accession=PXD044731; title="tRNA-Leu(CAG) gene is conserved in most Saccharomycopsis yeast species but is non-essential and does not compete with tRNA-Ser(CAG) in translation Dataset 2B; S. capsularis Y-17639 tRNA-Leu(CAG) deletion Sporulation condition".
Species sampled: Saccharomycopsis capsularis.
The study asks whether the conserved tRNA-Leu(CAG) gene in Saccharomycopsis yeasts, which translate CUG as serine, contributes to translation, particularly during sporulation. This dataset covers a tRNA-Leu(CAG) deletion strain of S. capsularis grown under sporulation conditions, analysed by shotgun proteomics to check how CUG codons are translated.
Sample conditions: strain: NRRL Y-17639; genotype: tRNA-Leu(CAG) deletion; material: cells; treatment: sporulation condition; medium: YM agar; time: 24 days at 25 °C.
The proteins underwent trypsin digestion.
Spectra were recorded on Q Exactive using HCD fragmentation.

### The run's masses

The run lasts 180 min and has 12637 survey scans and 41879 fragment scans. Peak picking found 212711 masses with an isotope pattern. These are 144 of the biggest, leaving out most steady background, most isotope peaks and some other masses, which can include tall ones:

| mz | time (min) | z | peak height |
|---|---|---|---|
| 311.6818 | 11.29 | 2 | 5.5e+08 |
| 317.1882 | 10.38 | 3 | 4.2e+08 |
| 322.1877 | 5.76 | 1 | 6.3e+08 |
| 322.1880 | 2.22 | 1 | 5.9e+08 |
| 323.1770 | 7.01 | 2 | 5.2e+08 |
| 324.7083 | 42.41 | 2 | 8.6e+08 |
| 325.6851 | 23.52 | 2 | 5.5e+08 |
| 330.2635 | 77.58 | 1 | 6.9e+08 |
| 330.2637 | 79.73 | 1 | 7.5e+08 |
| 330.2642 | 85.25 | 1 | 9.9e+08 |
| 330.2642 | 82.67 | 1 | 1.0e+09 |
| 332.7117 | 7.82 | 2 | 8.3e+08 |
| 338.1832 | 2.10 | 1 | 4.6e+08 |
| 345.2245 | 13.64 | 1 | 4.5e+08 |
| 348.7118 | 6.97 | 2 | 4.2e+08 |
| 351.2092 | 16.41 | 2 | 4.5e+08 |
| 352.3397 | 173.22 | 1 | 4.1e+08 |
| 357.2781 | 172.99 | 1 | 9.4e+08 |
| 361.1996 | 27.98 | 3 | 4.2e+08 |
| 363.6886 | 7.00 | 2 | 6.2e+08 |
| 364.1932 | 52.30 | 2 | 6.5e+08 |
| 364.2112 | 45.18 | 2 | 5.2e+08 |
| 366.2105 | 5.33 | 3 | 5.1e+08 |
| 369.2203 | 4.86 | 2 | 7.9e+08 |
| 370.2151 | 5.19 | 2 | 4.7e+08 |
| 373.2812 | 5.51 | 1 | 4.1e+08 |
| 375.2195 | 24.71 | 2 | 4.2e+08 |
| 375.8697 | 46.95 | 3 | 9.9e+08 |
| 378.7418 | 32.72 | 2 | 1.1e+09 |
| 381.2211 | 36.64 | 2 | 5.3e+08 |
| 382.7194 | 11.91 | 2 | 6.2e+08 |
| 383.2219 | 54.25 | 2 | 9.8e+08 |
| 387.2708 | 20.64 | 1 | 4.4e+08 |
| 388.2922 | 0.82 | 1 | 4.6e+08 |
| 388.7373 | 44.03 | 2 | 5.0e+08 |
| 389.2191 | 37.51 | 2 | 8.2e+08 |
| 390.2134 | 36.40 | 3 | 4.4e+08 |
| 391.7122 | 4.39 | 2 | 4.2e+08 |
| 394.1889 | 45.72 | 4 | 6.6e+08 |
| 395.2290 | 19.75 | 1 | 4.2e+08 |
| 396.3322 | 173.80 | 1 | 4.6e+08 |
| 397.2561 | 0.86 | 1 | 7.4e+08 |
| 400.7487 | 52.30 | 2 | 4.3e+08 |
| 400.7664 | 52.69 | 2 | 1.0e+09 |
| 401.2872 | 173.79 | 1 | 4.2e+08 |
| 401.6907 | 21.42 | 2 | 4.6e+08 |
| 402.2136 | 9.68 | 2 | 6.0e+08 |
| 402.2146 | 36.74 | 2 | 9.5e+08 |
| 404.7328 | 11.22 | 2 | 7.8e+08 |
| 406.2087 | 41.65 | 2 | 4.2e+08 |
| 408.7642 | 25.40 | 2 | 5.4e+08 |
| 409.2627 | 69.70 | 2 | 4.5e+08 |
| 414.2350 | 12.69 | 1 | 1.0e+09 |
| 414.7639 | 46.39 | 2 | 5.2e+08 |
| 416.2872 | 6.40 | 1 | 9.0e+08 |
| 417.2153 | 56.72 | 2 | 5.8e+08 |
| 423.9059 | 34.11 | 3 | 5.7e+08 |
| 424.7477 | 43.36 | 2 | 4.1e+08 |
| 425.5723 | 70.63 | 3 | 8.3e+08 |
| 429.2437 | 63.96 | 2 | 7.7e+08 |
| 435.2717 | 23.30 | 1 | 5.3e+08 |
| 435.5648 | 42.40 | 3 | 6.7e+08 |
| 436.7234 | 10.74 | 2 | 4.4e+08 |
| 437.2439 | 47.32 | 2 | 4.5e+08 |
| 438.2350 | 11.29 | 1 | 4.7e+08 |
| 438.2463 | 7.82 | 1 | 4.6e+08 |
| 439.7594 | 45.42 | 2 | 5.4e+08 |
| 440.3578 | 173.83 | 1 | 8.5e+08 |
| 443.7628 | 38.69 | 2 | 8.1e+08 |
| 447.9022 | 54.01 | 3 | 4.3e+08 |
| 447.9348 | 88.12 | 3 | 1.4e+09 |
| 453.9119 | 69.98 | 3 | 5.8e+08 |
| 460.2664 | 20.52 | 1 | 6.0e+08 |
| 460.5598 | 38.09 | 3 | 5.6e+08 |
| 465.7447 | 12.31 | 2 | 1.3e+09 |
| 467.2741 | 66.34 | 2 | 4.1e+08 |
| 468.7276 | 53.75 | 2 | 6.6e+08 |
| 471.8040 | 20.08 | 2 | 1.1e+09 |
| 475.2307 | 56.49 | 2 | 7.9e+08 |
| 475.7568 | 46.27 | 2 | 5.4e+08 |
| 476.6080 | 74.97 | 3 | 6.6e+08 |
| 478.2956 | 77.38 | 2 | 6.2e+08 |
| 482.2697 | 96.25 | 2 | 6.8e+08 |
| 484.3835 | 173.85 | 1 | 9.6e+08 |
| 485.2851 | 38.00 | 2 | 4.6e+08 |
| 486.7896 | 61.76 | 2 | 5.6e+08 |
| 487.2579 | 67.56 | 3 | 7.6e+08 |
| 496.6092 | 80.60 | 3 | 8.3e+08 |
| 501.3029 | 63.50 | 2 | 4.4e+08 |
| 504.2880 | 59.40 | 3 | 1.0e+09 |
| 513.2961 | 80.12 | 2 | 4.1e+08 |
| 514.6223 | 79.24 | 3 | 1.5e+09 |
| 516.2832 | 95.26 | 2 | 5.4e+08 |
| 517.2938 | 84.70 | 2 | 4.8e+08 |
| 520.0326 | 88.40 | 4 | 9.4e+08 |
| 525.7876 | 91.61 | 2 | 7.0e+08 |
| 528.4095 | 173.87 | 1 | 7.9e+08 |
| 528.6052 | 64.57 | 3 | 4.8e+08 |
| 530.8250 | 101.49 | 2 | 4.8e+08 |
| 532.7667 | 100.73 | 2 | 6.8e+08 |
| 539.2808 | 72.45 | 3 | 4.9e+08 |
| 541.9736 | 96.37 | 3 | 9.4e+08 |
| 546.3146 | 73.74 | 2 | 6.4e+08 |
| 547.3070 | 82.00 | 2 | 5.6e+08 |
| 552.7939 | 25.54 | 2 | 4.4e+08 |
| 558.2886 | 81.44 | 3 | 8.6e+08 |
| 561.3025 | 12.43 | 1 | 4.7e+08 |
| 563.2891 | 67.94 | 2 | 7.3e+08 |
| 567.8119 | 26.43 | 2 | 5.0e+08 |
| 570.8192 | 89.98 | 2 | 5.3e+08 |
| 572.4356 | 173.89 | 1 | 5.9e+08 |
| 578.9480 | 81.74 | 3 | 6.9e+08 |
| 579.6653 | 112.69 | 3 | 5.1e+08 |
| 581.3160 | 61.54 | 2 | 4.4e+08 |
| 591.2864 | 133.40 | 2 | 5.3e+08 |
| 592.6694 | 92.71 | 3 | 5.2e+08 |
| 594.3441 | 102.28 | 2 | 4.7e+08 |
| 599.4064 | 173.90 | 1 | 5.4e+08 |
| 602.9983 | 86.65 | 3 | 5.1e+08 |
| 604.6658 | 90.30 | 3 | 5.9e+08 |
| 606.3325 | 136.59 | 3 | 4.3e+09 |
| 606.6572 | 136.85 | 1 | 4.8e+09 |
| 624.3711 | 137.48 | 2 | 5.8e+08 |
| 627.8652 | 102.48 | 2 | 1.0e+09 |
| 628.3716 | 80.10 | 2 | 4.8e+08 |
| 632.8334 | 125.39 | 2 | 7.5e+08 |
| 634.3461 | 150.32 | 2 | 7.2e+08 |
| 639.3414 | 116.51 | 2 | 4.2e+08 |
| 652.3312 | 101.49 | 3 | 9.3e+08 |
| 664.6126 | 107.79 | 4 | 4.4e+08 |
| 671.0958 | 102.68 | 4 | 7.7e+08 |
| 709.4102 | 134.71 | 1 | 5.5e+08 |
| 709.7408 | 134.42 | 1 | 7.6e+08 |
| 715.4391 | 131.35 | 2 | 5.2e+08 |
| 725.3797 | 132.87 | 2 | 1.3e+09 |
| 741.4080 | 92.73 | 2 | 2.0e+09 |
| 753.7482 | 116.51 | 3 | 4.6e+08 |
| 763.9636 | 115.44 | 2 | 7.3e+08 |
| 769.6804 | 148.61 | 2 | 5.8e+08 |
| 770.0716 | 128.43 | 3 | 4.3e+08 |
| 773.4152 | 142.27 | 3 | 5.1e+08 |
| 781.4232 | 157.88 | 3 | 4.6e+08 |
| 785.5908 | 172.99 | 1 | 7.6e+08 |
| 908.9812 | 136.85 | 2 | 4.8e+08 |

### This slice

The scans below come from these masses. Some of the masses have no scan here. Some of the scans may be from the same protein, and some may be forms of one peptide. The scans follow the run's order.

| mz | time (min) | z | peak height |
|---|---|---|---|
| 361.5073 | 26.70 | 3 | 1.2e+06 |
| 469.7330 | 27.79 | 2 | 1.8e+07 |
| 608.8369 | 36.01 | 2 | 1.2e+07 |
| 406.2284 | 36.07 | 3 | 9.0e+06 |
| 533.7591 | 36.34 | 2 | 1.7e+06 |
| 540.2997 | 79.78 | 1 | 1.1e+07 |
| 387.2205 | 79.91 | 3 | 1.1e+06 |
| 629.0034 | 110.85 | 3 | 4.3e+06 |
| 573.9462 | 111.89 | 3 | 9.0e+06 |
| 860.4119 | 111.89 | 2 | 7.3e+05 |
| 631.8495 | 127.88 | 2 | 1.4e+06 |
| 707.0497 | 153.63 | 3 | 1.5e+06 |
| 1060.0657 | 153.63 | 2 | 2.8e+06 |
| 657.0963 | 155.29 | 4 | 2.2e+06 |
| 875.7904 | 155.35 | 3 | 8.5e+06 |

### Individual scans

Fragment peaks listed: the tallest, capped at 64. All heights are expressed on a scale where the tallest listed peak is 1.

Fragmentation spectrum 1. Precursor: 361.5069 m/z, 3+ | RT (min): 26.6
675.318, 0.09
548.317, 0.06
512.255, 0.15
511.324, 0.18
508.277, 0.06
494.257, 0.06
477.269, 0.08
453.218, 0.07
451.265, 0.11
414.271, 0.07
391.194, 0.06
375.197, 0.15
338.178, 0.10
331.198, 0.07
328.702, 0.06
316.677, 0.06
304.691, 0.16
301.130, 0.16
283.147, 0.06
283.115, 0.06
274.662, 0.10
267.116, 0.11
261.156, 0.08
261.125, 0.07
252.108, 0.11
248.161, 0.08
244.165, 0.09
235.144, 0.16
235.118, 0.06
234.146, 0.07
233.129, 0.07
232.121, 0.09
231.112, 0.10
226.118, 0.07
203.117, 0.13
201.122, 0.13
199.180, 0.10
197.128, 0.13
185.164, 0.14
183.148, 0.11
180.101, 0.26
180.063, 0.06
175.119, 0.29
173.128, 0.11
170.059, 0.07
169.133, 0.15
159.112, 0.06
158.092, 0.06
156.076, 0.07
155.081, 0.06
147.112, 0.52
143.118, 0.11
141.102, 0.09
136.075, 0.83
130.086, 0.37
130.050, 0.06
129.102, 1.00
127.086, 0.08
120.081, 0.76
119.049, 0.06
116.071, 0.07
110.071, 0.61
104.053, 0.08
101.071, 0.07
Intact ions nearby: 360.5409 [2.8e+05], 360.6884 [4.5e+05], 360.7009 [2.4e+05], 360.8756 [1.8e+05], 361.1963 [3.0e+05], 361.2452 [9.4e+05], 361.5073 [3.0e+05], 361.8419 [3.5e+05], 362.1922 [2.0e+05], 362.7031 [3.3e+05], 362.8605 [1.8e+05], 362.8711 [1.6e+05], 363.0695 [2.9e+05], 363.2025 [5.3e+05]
Proposed sequence: LM(+15.99)FYHNNK
Reliability: 99%
From: Dolichyl-phosphate-mannose--protein mannosyltransferase (DASC09_024970, A0AAV5QK49, Saccharomycopsis crataegensis)
Fragment assignments: {"y1-H2O": 129.102, "immonium Y": 136.075, "immonium F": 120.081, "immonium H": 110.071, "y1": 147.112, "y1-NH3": 130.086, "y4": 512.255, "y3": 375.197, "b2-CH4SO": 197.128, "y5": 675.318, "immonium M": 104.053, "y2": 261.156, "b2": 261.125, "a2": 233.129}

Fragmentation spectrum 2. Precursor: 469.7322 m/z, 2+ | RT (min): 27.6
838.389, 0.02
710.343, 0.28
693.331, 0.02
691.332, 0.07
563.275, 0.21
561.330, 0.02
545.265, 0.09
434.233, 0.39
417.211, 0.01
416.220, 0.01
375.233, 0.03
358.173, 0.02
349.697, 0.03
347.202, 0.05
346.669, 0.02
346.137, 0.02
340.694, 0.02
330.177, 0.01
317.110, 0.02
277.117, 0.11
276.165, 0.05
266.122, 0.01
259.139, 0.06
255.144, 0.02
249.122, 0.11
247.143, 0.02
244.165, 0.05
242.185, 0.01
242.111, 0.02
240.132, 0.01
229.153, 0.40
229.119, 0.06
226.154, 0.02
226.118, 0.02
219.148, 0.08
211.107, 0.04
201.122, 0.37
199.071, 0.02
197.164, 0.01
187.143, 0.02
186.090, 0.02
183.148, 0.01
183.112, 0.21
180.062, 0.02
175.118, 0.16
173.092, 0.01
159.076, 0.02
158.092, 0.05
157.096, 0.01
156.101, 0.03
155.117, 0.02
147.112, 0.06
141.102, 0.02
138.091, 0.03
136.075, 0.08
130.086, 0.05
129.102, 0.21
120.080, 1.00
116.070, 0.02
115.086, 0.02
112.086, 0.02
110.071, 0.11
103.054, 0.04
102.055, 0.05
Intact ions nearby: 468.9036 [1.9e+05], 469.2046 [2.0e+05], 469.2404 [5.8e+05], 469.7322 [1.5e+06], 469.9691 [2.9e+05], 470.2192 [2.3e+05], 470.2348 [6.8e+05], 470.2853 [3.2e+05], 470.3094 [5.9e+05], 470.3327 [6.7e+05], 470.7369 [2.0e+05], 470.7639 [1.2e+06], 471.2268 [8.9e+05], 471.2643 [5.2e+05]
Proposed sequence: EVFESATR
Reliability: 95%
From: GTP-binding protein RHO1 (DASC09_037070, A0AAV5QPD0, Saccharomycopsis crataegensis)
Fragment assignments: {"immonium F": 120.080, "y4": 434.233, "a2": 201.122, "y6": 710.343, "y5": 563.275, "y1": 175.118, "int. FE": 277.117, "int. FE-CO": 249.122, "y5-H2O": 545.265, "int. VF-CO": 219.148, "b2": 229.119, "y2-NH3": 259.139, "a1": 102.055, "y2": 276.165, "y1-NH3": 158.092, "y3": 347.202, "b2-H2O": 211.107, "b3-H2O": 358.173, "int. VF": 247.143, "int. SA": 159.076, "immonium R-NH3": 112.086, "y6-H2O^2": 346.669, "y4-H2O": 416.220, "y3-NH3": 330.177, "y4-NH3": 417.211, "int. AT": 173.092}

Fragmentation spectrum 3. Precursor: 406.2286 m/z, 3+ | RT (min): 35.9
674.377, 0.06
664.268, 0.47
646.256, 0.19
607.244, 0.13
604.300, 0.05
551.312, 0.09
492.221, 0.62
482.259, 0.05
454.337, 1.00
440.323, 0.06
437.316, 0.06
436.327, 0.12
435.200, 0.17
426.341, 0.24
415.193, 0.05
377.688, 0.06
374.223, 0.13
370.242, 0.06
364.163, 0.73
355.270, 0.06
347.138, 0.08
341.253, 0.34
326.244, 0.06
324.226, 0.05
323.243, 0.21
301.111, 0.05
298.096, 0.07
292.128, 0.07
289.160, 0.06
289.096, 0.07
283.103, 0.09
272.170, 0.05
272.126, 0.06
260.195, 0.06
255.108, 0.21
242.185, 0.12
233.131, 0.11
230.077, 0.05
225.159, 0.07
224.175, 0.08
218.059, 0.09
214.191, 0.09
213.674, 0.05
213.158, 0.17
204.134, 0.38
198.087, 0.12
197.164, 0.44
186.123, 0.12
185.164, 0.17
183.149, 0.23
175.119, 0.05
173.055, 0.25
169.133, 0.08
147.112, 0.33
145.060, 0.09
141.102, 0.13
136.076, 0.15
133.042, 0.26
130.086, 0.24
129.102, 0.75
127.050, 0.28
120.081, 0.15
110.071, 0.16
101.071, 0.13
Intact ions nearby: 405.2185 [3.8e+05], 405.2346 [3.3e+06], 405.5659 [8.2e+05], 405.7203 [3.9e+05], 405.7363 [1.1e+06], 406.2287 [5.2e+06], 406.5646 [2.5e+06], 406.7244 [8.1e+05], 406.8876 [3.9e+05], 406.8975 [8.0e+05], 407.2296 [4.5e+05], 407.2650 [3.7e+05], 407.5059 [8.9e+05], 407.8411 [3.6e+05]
Proposed sequence: KLVIVGDGAC(+57.02)GK
Reliability: 99%
From: GTP-binding protein RHO1 (DASC09_037070, A0AAV5QPD0, Saccharomycopsis crataegensis)
Fragment assignments: {"b4": 454.337, "y1-H2O": 129.102, "y3": 364.163, "y5": 492.221, "y7": 664.268, "y2": 204.134, "b3": 341.253, "y1": 147.112, "immonium C(cam)": 133.042, "int. GD": 173.055, "y1-NH3": 130.086, "a4": 426.341, "b3-H2O": 323.243, "y7-H2O": 646.256, "y4": 435.200, "int. LV": 213.158, "int. LV-CO": 185.164, "y6": 607.244, "y2-H2O": 186.123, "b2": 242.185, "b4-H2O": 436.327, "int. C(+57.02)G": 218.059, "int. GD-CO": 145.060, "a2": 214.191, "b2-H2O": 224.175, "y3-NH3": 347.138, "b2-NH3": 225.159, "int. GAC(+57.02)": 289.096, "int. LVI": 326.244, "int. GDG": 230.077, "int. GDGA": 301.111, "b3-NH3": 324.226}

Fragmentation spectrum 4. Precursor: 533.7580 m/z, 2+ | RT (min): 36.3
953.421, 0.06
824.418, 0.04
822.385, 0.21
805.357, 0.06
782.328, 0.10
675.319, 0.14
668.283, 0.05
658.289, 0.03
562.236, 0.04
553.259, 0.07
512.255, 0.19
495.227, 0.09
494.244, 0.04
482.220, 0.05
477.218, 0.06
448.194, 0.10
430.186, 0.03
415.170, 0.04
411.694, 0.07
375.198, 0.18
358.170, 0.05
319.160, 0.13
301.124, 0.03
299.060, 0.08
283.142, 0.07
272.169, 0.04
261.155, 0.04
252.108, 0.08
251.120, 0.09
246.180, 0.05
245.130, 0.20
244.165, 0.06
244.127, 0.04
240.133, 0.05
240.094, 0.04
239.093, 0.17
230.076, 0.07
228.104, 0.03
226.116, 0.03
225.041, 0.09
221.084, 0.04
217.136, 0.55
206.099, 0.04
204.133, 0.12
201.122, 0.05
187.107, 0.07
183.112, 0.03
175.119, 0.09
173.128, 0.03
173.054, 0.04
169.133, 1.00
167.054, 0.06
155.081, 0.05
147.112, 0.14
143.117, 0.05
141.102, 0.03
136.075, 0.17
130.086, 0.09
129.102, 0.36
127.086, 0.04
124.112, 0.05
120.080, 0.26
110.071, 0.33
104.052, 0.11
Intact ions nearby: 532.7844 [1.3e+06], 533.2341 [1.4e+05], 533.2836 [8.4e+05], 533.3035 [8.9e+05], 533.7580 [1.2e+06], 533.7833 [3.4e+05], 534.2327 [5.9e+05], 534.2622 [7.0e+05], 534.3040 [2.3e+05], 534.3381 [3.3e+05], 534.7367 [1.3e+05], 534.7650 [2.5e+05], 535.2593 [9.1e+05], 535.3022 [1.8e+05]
Relative to scan 1, the neutral mass is about 16.00 Da lighter. Shared peaks include that scan's y1, y2, y3, y4 and y5. Moved by the same mass: that scan's b2 to 245.130.
Proposed sequence: LMFYHNNK
Reliability: 99%
From: Dolichyl-phosphate-mannose--protein mannosyltransferase (DASC09_024970, A0AAV5QK49, Saccharomycopsis crataegensis)
Fragment assignments: {"a2": 217.136, "y1-H2O": 129.102, "immonium H": 110.071, "immonium F": 120.080, "y6": 822.385, "b2": 245.130, "y4": 512.255, "y3": 375.198, "immonium Y": 136.075, "y5": 675.319, "y1": 147.112, "immonium M": 104.052, "int. FYH": 448.194, "y4-NH3": 495.227, "y1-NH3": 130.086, "int. HN": 252.108, "y6^2": 411.694, "y7^2": 477.218, "y6-NH3": 805.357, "y7": 953.421, "y3-NH3": 358.170, "y2": 261.155, "y2-NH3": 244.127, "y4-H2O": 494.244, "int. FYHN": 562.236, "int. YHN": 415.170, "y5-NH3": 658.289}

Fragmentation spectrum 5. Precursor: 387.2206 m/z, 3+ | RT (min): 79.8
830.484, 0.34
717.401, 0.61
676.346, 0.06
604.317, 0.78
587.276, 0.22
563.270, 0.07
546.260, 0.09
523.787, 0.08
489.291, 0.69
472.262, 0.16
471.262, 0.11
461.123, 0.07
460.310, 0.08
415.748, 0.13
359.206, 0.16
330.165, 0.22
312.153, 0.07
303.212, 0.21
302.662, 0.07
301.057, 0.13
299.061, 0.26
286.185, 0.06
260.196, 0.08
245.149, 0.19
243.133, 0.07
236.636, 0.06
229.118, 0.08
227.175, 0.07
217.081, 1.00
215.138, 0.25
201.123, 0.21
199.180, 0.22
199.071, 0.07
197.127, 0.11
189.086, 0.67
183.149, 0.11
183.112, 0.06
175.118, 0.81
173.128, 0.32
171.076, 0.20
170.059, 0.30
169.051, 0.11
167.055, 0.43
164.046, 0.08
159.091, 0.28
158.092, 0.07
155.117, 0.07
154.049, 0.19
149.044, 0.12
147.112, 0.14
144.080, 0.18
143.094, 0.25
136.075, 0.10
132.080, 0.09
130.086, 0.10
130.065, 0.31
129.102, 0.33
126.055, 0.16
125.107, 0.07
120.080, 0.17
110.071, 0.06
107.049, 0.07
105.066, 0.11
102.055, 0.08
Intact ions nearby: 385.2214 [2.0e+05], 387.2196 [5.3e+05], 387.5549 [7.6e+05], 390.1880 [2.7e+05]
Proposed sequence: LSELLDWKR
Reliability: 99%
From: Glycogen [starch] synthase (DASC09_047170, A0AAV5QR77, Saccharomycopsis crataegensis)
Fragment assignments: {"int. SE": 217.081, "y1": 175.118, "y4": 604.317, "y3": 489.291, "int. SE-CO": 189.086, "y5": 717.401, "y6": 830.484, "a2": 173.128, "immonium W": 159.091, "int. EL-CO": 215.138, "int. LL-CO": 199.180, "b3": 330.165, "b2": 201.123, "y2": 303.212, "y3^2": 245.149, "y5^2": 359.206, "y3-NH3": 472.262, "y6^2": 415.748, "y7-H2O^2": 471.262, "int. LD": 229.118, "immonium E": 102.055, "y8^2": 523.787, "b3-H2O": 312.153, "int. EL": 243.133, "y4^2": 302.662, "int. LL": 227.175, "int. SE-H2O": 199.071, "y1-NH3": 158.092, "y3-NH3^2": 236.636, "b2-H2O": 183.112, "y2-NH3": 286.185}

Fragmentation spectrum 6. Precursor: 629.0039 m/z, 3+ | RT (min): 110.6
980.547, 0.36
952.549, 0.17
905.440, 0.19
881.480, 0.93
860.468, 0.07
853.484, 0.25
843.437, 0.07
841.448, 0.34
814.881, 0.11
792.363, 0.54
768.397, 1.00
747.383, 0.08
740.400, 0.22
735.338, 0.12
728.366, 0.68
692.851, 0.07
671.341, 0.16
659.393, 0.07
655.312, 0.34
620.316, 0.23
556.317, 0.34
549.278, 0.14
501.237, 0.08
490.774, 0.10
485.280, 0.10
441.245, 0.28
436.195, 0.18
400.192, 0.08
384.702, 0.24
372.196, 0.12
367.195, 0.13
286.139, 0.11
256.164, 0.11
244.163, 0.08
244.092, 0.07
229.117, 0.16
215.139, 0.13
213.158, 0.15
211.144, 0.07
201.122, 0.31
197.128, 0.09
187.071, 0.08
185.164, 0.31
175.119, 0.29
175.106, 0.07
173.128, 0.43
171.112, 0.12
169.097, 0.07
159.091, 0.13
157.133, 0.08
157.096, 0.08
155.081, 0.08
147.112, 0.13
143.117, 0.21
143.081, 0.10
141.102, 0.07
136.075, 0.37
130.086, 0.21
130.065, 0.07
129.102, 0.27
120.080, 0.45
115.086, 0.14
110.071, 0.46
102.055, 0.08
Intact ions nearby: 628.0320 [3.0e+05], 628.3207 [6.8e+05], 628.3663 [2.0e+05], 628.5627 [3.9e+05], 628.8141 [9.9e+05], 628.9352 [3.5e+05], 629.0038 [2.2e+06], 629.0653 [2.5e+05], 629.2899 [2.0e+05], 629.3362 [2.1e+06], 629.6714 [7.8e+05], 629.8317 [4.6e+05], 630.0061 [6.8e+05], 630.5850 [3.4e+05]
Proposed sequence: not identified

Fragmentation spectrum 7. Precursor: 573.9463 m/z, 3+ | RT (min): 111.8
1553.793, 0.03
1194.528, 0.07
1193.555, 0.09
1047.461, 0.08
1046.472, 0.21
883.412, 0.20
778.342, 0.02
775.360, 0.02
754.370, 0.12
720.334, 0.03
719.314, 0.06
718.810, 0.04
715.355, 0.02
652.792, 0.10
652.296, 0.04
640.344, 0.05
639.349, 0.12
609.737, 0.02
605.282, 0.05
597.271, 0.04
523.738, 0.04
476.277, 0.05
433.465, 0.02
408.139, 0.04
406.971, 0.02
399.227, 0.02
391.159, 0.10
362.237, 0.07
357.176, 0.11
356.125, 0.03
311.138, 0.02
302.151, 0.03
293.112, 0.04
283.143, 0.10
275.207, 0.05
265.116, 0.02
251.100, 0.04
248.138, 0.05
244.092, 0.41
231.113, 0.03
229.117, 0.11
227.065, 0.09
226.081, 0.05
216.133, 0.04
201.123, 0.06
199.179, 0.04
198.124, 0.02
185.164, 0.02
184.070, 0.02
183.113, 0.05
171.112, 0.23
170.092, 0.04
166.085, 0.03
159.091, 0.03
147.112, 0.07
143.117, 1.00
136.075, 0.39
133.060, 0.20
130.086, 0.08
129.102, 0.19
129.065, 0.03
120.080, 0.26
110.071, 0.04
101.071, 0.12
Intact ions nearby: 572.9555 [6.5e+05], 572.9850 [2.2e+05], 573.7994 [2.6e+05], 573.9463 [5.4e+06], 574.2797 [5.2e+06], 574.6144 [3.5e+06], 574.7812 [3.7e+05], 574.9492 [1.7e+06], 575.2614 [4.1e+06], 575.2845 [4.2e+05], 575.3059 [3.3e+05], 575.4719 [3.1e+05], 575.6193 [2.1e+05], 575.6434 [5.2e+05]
Proposed sequence: GLIDQFYEDYNSKK
Reliability: 99%
From: Clathrin light chain (DASC09_015600, A0AAV5QIM8, Saccharomycopsis crataegensis)
Fragment assignments: {"a2": 143.117, "int. DQ": 244.092, "immonium Y": 136.075, "immonium F": 120.080, "b2": 171.112, "y8": 1046.472, "y7": 883.412, "y1-H2O": 129.102, "immonium Q": 101.071, "y5": 639.349, "y6": 754.370, "int. IDQ": 357.176, "int. ID": 229.117, "int. DQF": 391.159, "int. FY-CO": 283.143, "y10-NH3^2": 652.792, "y9": 1193.555, "y1-NH3": 130.086, "y1": 147.112, "y3": 362.237, "int. ID-CO": 201.123, "y11^2 iso1": 719.314, "y2": 275.207, "y4": 476.277, "int. SK": 216.133, "y9^2": 597.271, "y11^2": 718.810, "y8^2": 523.738, "y10-H2O^2": 652.296, "int. YED": 408.139, "int. YE": 293.112, "int. YE-CO": 265.116, "int. SK-H2O": 198.124, "b13-H2O^2": 778.342, "y12^2": 775.360, "b4": 399.227, "int. FY": 311.138}

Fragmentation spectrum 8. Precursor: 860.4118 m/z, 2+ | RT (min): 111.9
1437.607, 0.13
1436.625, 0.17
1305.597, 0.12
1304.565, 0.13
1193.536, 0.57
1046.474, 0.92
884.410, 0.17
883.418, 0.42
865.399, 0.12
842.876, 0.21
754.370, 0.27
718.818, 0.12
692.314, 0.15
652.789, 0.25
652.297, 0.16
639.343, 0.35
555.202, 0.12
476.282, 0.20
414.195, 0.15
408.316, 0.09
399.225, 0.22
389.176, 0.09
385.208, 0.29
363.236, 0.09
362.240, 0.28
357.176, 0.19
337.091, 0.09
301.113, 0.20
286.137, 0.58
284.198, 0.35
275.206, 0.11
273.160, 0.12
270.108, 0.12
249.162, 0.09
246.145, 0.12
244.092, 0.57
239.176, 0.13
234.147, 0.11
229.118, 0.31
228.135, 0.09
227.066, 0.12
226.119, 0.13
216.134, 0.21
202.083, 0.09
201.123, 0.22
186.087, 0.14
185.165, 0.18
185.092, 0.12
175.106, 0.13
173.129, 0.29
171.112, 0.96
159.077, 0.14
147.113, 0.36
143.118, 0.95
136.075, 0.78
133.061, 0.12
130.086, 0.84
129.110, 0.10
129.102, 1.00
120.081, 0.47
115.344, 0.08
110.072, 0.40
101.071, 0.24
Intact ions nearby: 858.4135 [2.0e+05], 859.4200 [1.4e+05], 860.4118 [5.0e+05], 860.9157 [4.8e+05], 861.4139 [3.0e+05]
Same neutral mass as scan 7, at another charge and at about the same time. Recurring here: scan 7's y3, y4, y5, y6, y7, y8, y9 and y11^2.
Proposed sequence: GLIDQFYEDYNSKK
Reliability: 99%
From: Clathrin light chain (DASC09_015600, A0AAV5QIM8, Saccharomycopsis crataegensis)
Fragment assignments: {"y1-H2O": 129.102, "b2": 171.112, "a2": 143.118, "y8": 1046.474, "y1-NH3": 130.086, "immonium Y": 136.075, "int. DQ": 244.092, "y9": 1193.536, "immonium F": 120.081, "y7": 883.418, "y1": 147.113, "b3": 284.198, "y5": 639.343, "int. ID": 229.118, "y3": 362.240, "y6": 754.370, "y10-NH3^2": 652.789, "immonium Q": 101.071, "b4": 399.225, "int. ID-CO": 201.123, "int. SK": 216.134, "y4": 476.282, "int. IDQ": 357.176, "y11": 1436.625, "y10-H2O^2": 652.297, "y10-NH3": 1304.565, "y7-H2O": 865.399, "y11^2": 718.818, "y2": 275.206, "int. NS": 202.083}

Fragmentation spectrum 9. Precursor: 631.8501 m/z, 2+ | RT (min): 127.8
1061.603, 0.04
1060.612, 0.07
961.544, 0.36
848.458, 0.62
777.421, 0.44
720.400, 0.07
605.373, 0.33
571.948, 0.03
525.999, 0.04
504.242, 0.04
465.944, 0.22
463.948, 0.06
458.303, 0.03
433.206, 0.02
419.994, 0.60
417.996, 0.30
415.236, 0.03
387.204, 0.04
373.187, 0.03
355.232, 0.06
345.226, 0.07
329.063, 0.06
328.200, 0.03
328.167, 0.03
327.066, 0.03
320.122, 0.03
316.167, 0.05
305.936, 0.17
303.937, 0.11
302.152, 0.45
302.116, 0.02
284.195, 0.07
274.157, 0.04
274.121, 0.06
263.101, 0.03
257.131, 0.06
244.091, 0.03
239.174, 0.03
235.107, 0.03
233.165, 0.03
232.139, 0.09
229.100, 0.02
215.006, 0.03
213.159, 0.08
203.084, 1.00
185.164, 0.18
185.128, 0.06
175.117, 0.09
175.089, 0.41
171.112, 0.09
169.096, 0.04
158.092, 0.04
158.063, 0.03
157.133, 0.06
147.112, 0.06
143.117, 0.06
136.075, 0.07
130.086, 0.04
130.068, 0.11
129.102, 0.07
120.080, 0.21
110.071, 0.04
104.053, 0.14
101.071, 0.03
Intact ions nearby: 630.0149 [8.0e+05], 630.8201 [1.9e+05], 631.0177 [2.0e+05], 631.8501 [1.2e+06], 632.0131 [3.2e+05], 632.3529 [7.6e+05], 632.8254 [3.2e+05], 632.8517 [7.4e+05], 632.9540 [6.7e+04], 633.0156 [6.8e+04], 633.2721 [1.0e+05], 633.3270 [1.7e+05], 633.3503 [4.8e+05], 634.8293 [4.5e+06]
Proposed sequence: MAVLAGDFLLGR
Reliability: 99%
From: Trans-hexaprenyltranstransferase (DASC09_038330, A0AAV5QQS8, Saccharomycopsis crataegensis)
Fragment assignments: {"b2": 203.084, "y8": 848.458, "b3": 302.152, "y7": 777.421, "a2": 175.089, "y9": 961.544, "y5": 605.373, "immonium F": 120.080, "int. VL-CO": 185.164, "immonium M": 104.053, "y1": 175.117, "y2": 232.139, "int. AV": 171.112, "int. VL": 213.159, "y10": 1060.612, "y3": 345.226, "int. AVL": 284.195, "y6": 720.400, "int. LA": 185.128, "int. AVLA": 355.232, "int. LA-CO": 157.133, "int. AV-CO": 143.117, "a3": 274.157, "y1-NH3": 158.092, "b4": 415.236, "int. DF-CO": 235.107, "int. GDF": 320.122, "int. AGD": 244.091, "y3-NH3": 328.200, "y4": 458.303, "int. DF": 263.101, "int. GDFL": 433.206}

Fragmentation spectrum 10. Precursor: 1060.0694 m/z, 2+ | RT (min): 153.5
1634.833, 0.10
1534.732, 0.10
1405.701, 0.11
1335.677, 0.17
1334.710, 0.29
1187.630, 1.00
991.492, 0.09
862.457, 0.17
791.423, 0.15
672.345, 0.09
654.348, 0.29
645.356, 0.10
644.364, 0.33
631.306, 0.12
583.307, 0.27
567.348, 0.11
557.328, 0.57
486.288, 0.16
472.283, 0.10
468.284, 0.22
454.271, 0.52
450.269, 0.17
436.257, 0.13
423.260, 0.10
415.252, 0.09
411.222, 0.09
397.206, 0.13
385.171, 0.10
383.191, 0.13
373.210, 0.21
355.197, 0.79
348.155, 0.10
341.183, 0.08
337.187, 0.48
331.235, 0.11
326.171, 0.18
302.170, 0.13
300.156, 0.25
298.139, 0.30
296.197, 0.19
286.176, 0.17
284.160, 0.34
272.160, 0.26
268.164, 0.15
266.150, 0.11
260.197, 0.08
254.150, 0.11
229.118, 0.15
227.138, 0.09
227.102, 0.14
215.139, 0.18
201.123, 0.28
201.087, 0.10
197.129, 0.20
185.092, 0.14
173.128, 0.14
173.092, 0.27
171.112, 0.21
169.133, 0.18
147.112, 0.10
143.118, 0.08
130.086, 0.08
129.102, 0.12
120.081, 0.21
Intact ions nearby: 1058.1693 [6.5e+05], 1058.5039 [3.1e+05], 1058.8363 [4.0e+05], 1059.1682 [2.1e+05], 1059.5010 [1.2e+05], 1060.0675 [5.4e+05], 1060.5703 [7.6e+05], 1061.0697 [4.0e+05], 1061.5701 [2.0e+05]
Proposed sequence: no peptide assigned

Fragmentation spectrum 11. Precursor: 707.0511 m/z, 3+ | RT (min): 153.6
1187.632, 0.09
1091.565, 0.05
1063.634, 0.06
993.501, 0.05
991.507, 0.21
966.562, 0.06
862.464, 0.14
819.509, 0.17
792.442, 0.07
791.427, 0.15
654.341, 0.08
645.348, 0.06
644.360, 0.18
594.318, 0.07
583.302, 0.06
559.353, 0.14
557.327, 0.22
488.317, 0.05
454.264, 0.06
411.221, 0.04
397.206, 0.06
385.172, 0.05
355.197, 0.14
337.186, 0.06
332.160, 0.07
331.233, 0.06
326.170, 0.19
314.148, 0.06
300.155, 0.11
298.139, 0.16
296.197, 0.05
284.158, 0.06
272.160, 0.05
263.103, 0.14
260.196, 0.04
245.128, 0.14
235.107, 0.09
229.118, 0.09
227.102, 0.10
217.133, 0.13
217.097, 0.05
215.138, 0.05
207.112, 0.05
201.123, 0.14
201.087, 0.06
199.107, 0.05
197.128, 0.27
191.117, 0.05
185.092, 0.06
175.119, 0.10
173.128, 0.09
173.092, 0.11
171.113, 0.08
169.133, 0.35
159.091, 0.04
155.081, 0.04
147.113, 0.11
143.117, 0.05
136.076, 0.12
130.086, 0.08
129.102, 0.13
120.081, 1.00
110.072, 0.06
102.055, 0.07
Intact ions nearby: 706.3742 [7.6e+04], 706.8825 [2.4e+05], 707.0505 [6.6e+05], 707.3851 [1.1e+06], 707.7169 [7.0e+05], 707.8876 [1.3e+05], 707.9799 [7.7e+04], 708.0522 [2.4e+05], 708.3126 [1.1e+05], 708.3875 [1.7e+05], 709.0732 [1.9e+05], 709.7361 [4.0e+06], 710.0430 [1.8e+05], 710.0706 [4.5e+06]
Proposed sequence: unknown

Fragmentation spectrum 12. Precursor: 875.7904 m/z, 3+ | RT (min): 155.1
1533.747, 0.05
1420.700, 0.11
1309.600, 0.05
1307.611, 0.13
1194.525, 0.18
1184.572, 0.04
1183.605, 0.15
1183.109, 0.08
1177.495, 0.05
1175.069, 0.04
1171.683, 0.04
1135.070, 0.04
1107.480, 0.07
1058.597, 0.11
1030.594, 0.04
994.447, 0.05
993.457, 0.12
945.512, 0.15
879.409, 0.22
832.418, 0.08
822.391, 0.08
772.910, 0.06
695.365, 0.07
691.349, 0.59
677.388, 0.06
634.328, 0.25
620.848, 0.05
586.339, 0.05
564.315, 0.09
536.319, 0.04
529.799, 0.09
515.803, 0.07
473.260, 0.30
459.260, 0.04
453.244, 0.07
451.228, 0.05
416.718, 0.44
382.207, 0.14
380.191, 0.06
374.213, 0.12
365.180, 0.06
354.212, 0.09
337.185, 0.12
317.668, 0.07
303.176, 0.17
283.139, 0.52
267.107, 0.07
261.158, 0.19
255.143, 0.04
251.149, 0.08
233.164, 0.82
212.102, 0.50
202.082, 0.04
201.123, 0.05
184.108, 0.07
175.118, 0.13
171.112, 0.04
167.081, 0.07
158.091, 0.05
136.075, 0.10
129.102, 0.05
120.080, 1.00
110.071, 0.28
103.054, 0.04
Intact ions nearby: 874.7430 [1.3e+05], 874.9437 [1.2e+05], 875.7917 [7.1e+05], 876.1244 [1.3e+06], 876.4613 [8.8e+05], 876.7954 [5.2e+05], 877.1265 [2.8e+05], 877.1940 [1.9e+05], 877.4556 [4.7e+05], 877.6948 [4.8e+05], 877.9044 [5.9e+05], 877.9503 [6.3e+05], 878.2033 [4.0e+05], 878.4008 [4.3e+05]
Proposed sequence: FLPNAVALEHLILSNNGMGP(+15.99)FAGAR
Reliability: 99%
From: GTPase-activating protein (DASC09_028610, A0AAV5QLS3, Saccharomycopsis crataegensis)
Fragment assignments: {"immonium F": 120.080, "a2": 233.164, "y7": 691.349, "int. PNA": 283.139, "int. PN": 212.102, "immonium H": 110.071, "y6": 634.328, "y9": 879.409, "b2": 261.158, "y12": 1194.525, "y3": 303.176, "y23^2 iso1": 1183.605, "int. PNAV": 382.207, "y13": 1307.611, "y1": 175.118, "y4": 374.213, "y10": 993.457, "y14": 1420.700, "y8": 822.391, "y23^2": 1183.109, "int. HL": 251.149, "y6^2": 317.668, "int. PNAVA": 453.244, "int. EH": 267.107, "int. PN-CO": 184.108, "int. LEH": 380.191, "y12-NH3": 1177.495, "int. ALEH": 451.228, "int. LS": 201.123, "y1-NH3": 158.091, "int. AV": 171.112, "int. SN": 202.082}

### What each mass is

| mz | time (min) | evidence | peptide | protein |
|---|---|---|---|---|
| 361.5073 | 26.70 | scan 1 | LM(+15.99)FYHNNK | Dolichyl-phosphate-mannose--protein mannosyltransferase (A0AAV5QK49) |
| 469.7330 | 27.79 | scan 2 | EVFESATR | GTP-binding protein RHO1 (A0AAV5QPD0) |
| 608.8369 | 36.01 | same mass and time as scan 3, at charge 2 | KLVIVGDGAC(+57.02)GK | GTP-binding protein RHO1 (A0AAV5QPD0) |
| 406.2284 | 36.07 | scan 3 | KLVIVGDGAC(+57.02)GK | GTP-binding protein RHO1 (A0AAV5QPD0) |
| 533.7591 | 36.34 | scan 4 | LMFYHNNK | Dolichyl-phosphate-mannose--protein mannosyltransferase (A0AAV5QK49) |
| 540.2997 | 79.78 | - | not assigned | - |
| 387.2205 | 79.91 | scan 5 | LSELLDWKR | Glycogen [starch] synthase (A0AAV5QR77) |
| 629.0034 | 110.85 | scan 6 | not assigned | - |
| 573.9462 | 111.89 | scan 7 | GLIDQFYEDYNSKK | Clathrin light chain (A0AAV5QIM8) |
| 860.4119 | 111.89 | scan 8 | GLIDQFYEDYNSKK | Clathrin light chain (A0AAV5QIM8) |
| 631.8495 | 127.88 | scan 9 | MAVLAGDFLLGR | Trans-hexaprenyltranstransferase (A0AAV5QQS8) |
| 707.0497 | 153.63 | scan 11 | not assigned | - |
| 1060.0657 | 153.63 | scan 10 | not assigned | - |
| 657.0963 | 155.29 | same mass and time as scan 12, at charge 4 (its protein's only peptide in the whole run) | FLPNAVALEHLILSNNGMGP(+15.99)FAGAR | GTPase-activating protein (A0AAV5QLS3) (rests on one peptide) |
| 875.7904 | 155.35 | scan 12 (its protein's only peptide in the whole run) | FLPNAVALEHLILSNNGMGP(+15.99)FAGAR | GTPase-activating protein (A0AAV5QLS3) (rests on one peptide) |

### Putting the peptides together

- Scans 2 and 3: 2 peptides of GTP-binding protein RHO1 (DASC09_037070, A0AAV5QPD0, Saccharomycopsis crataegensis). These scans cover residues 11-22 and 173-180 of its 203 residues.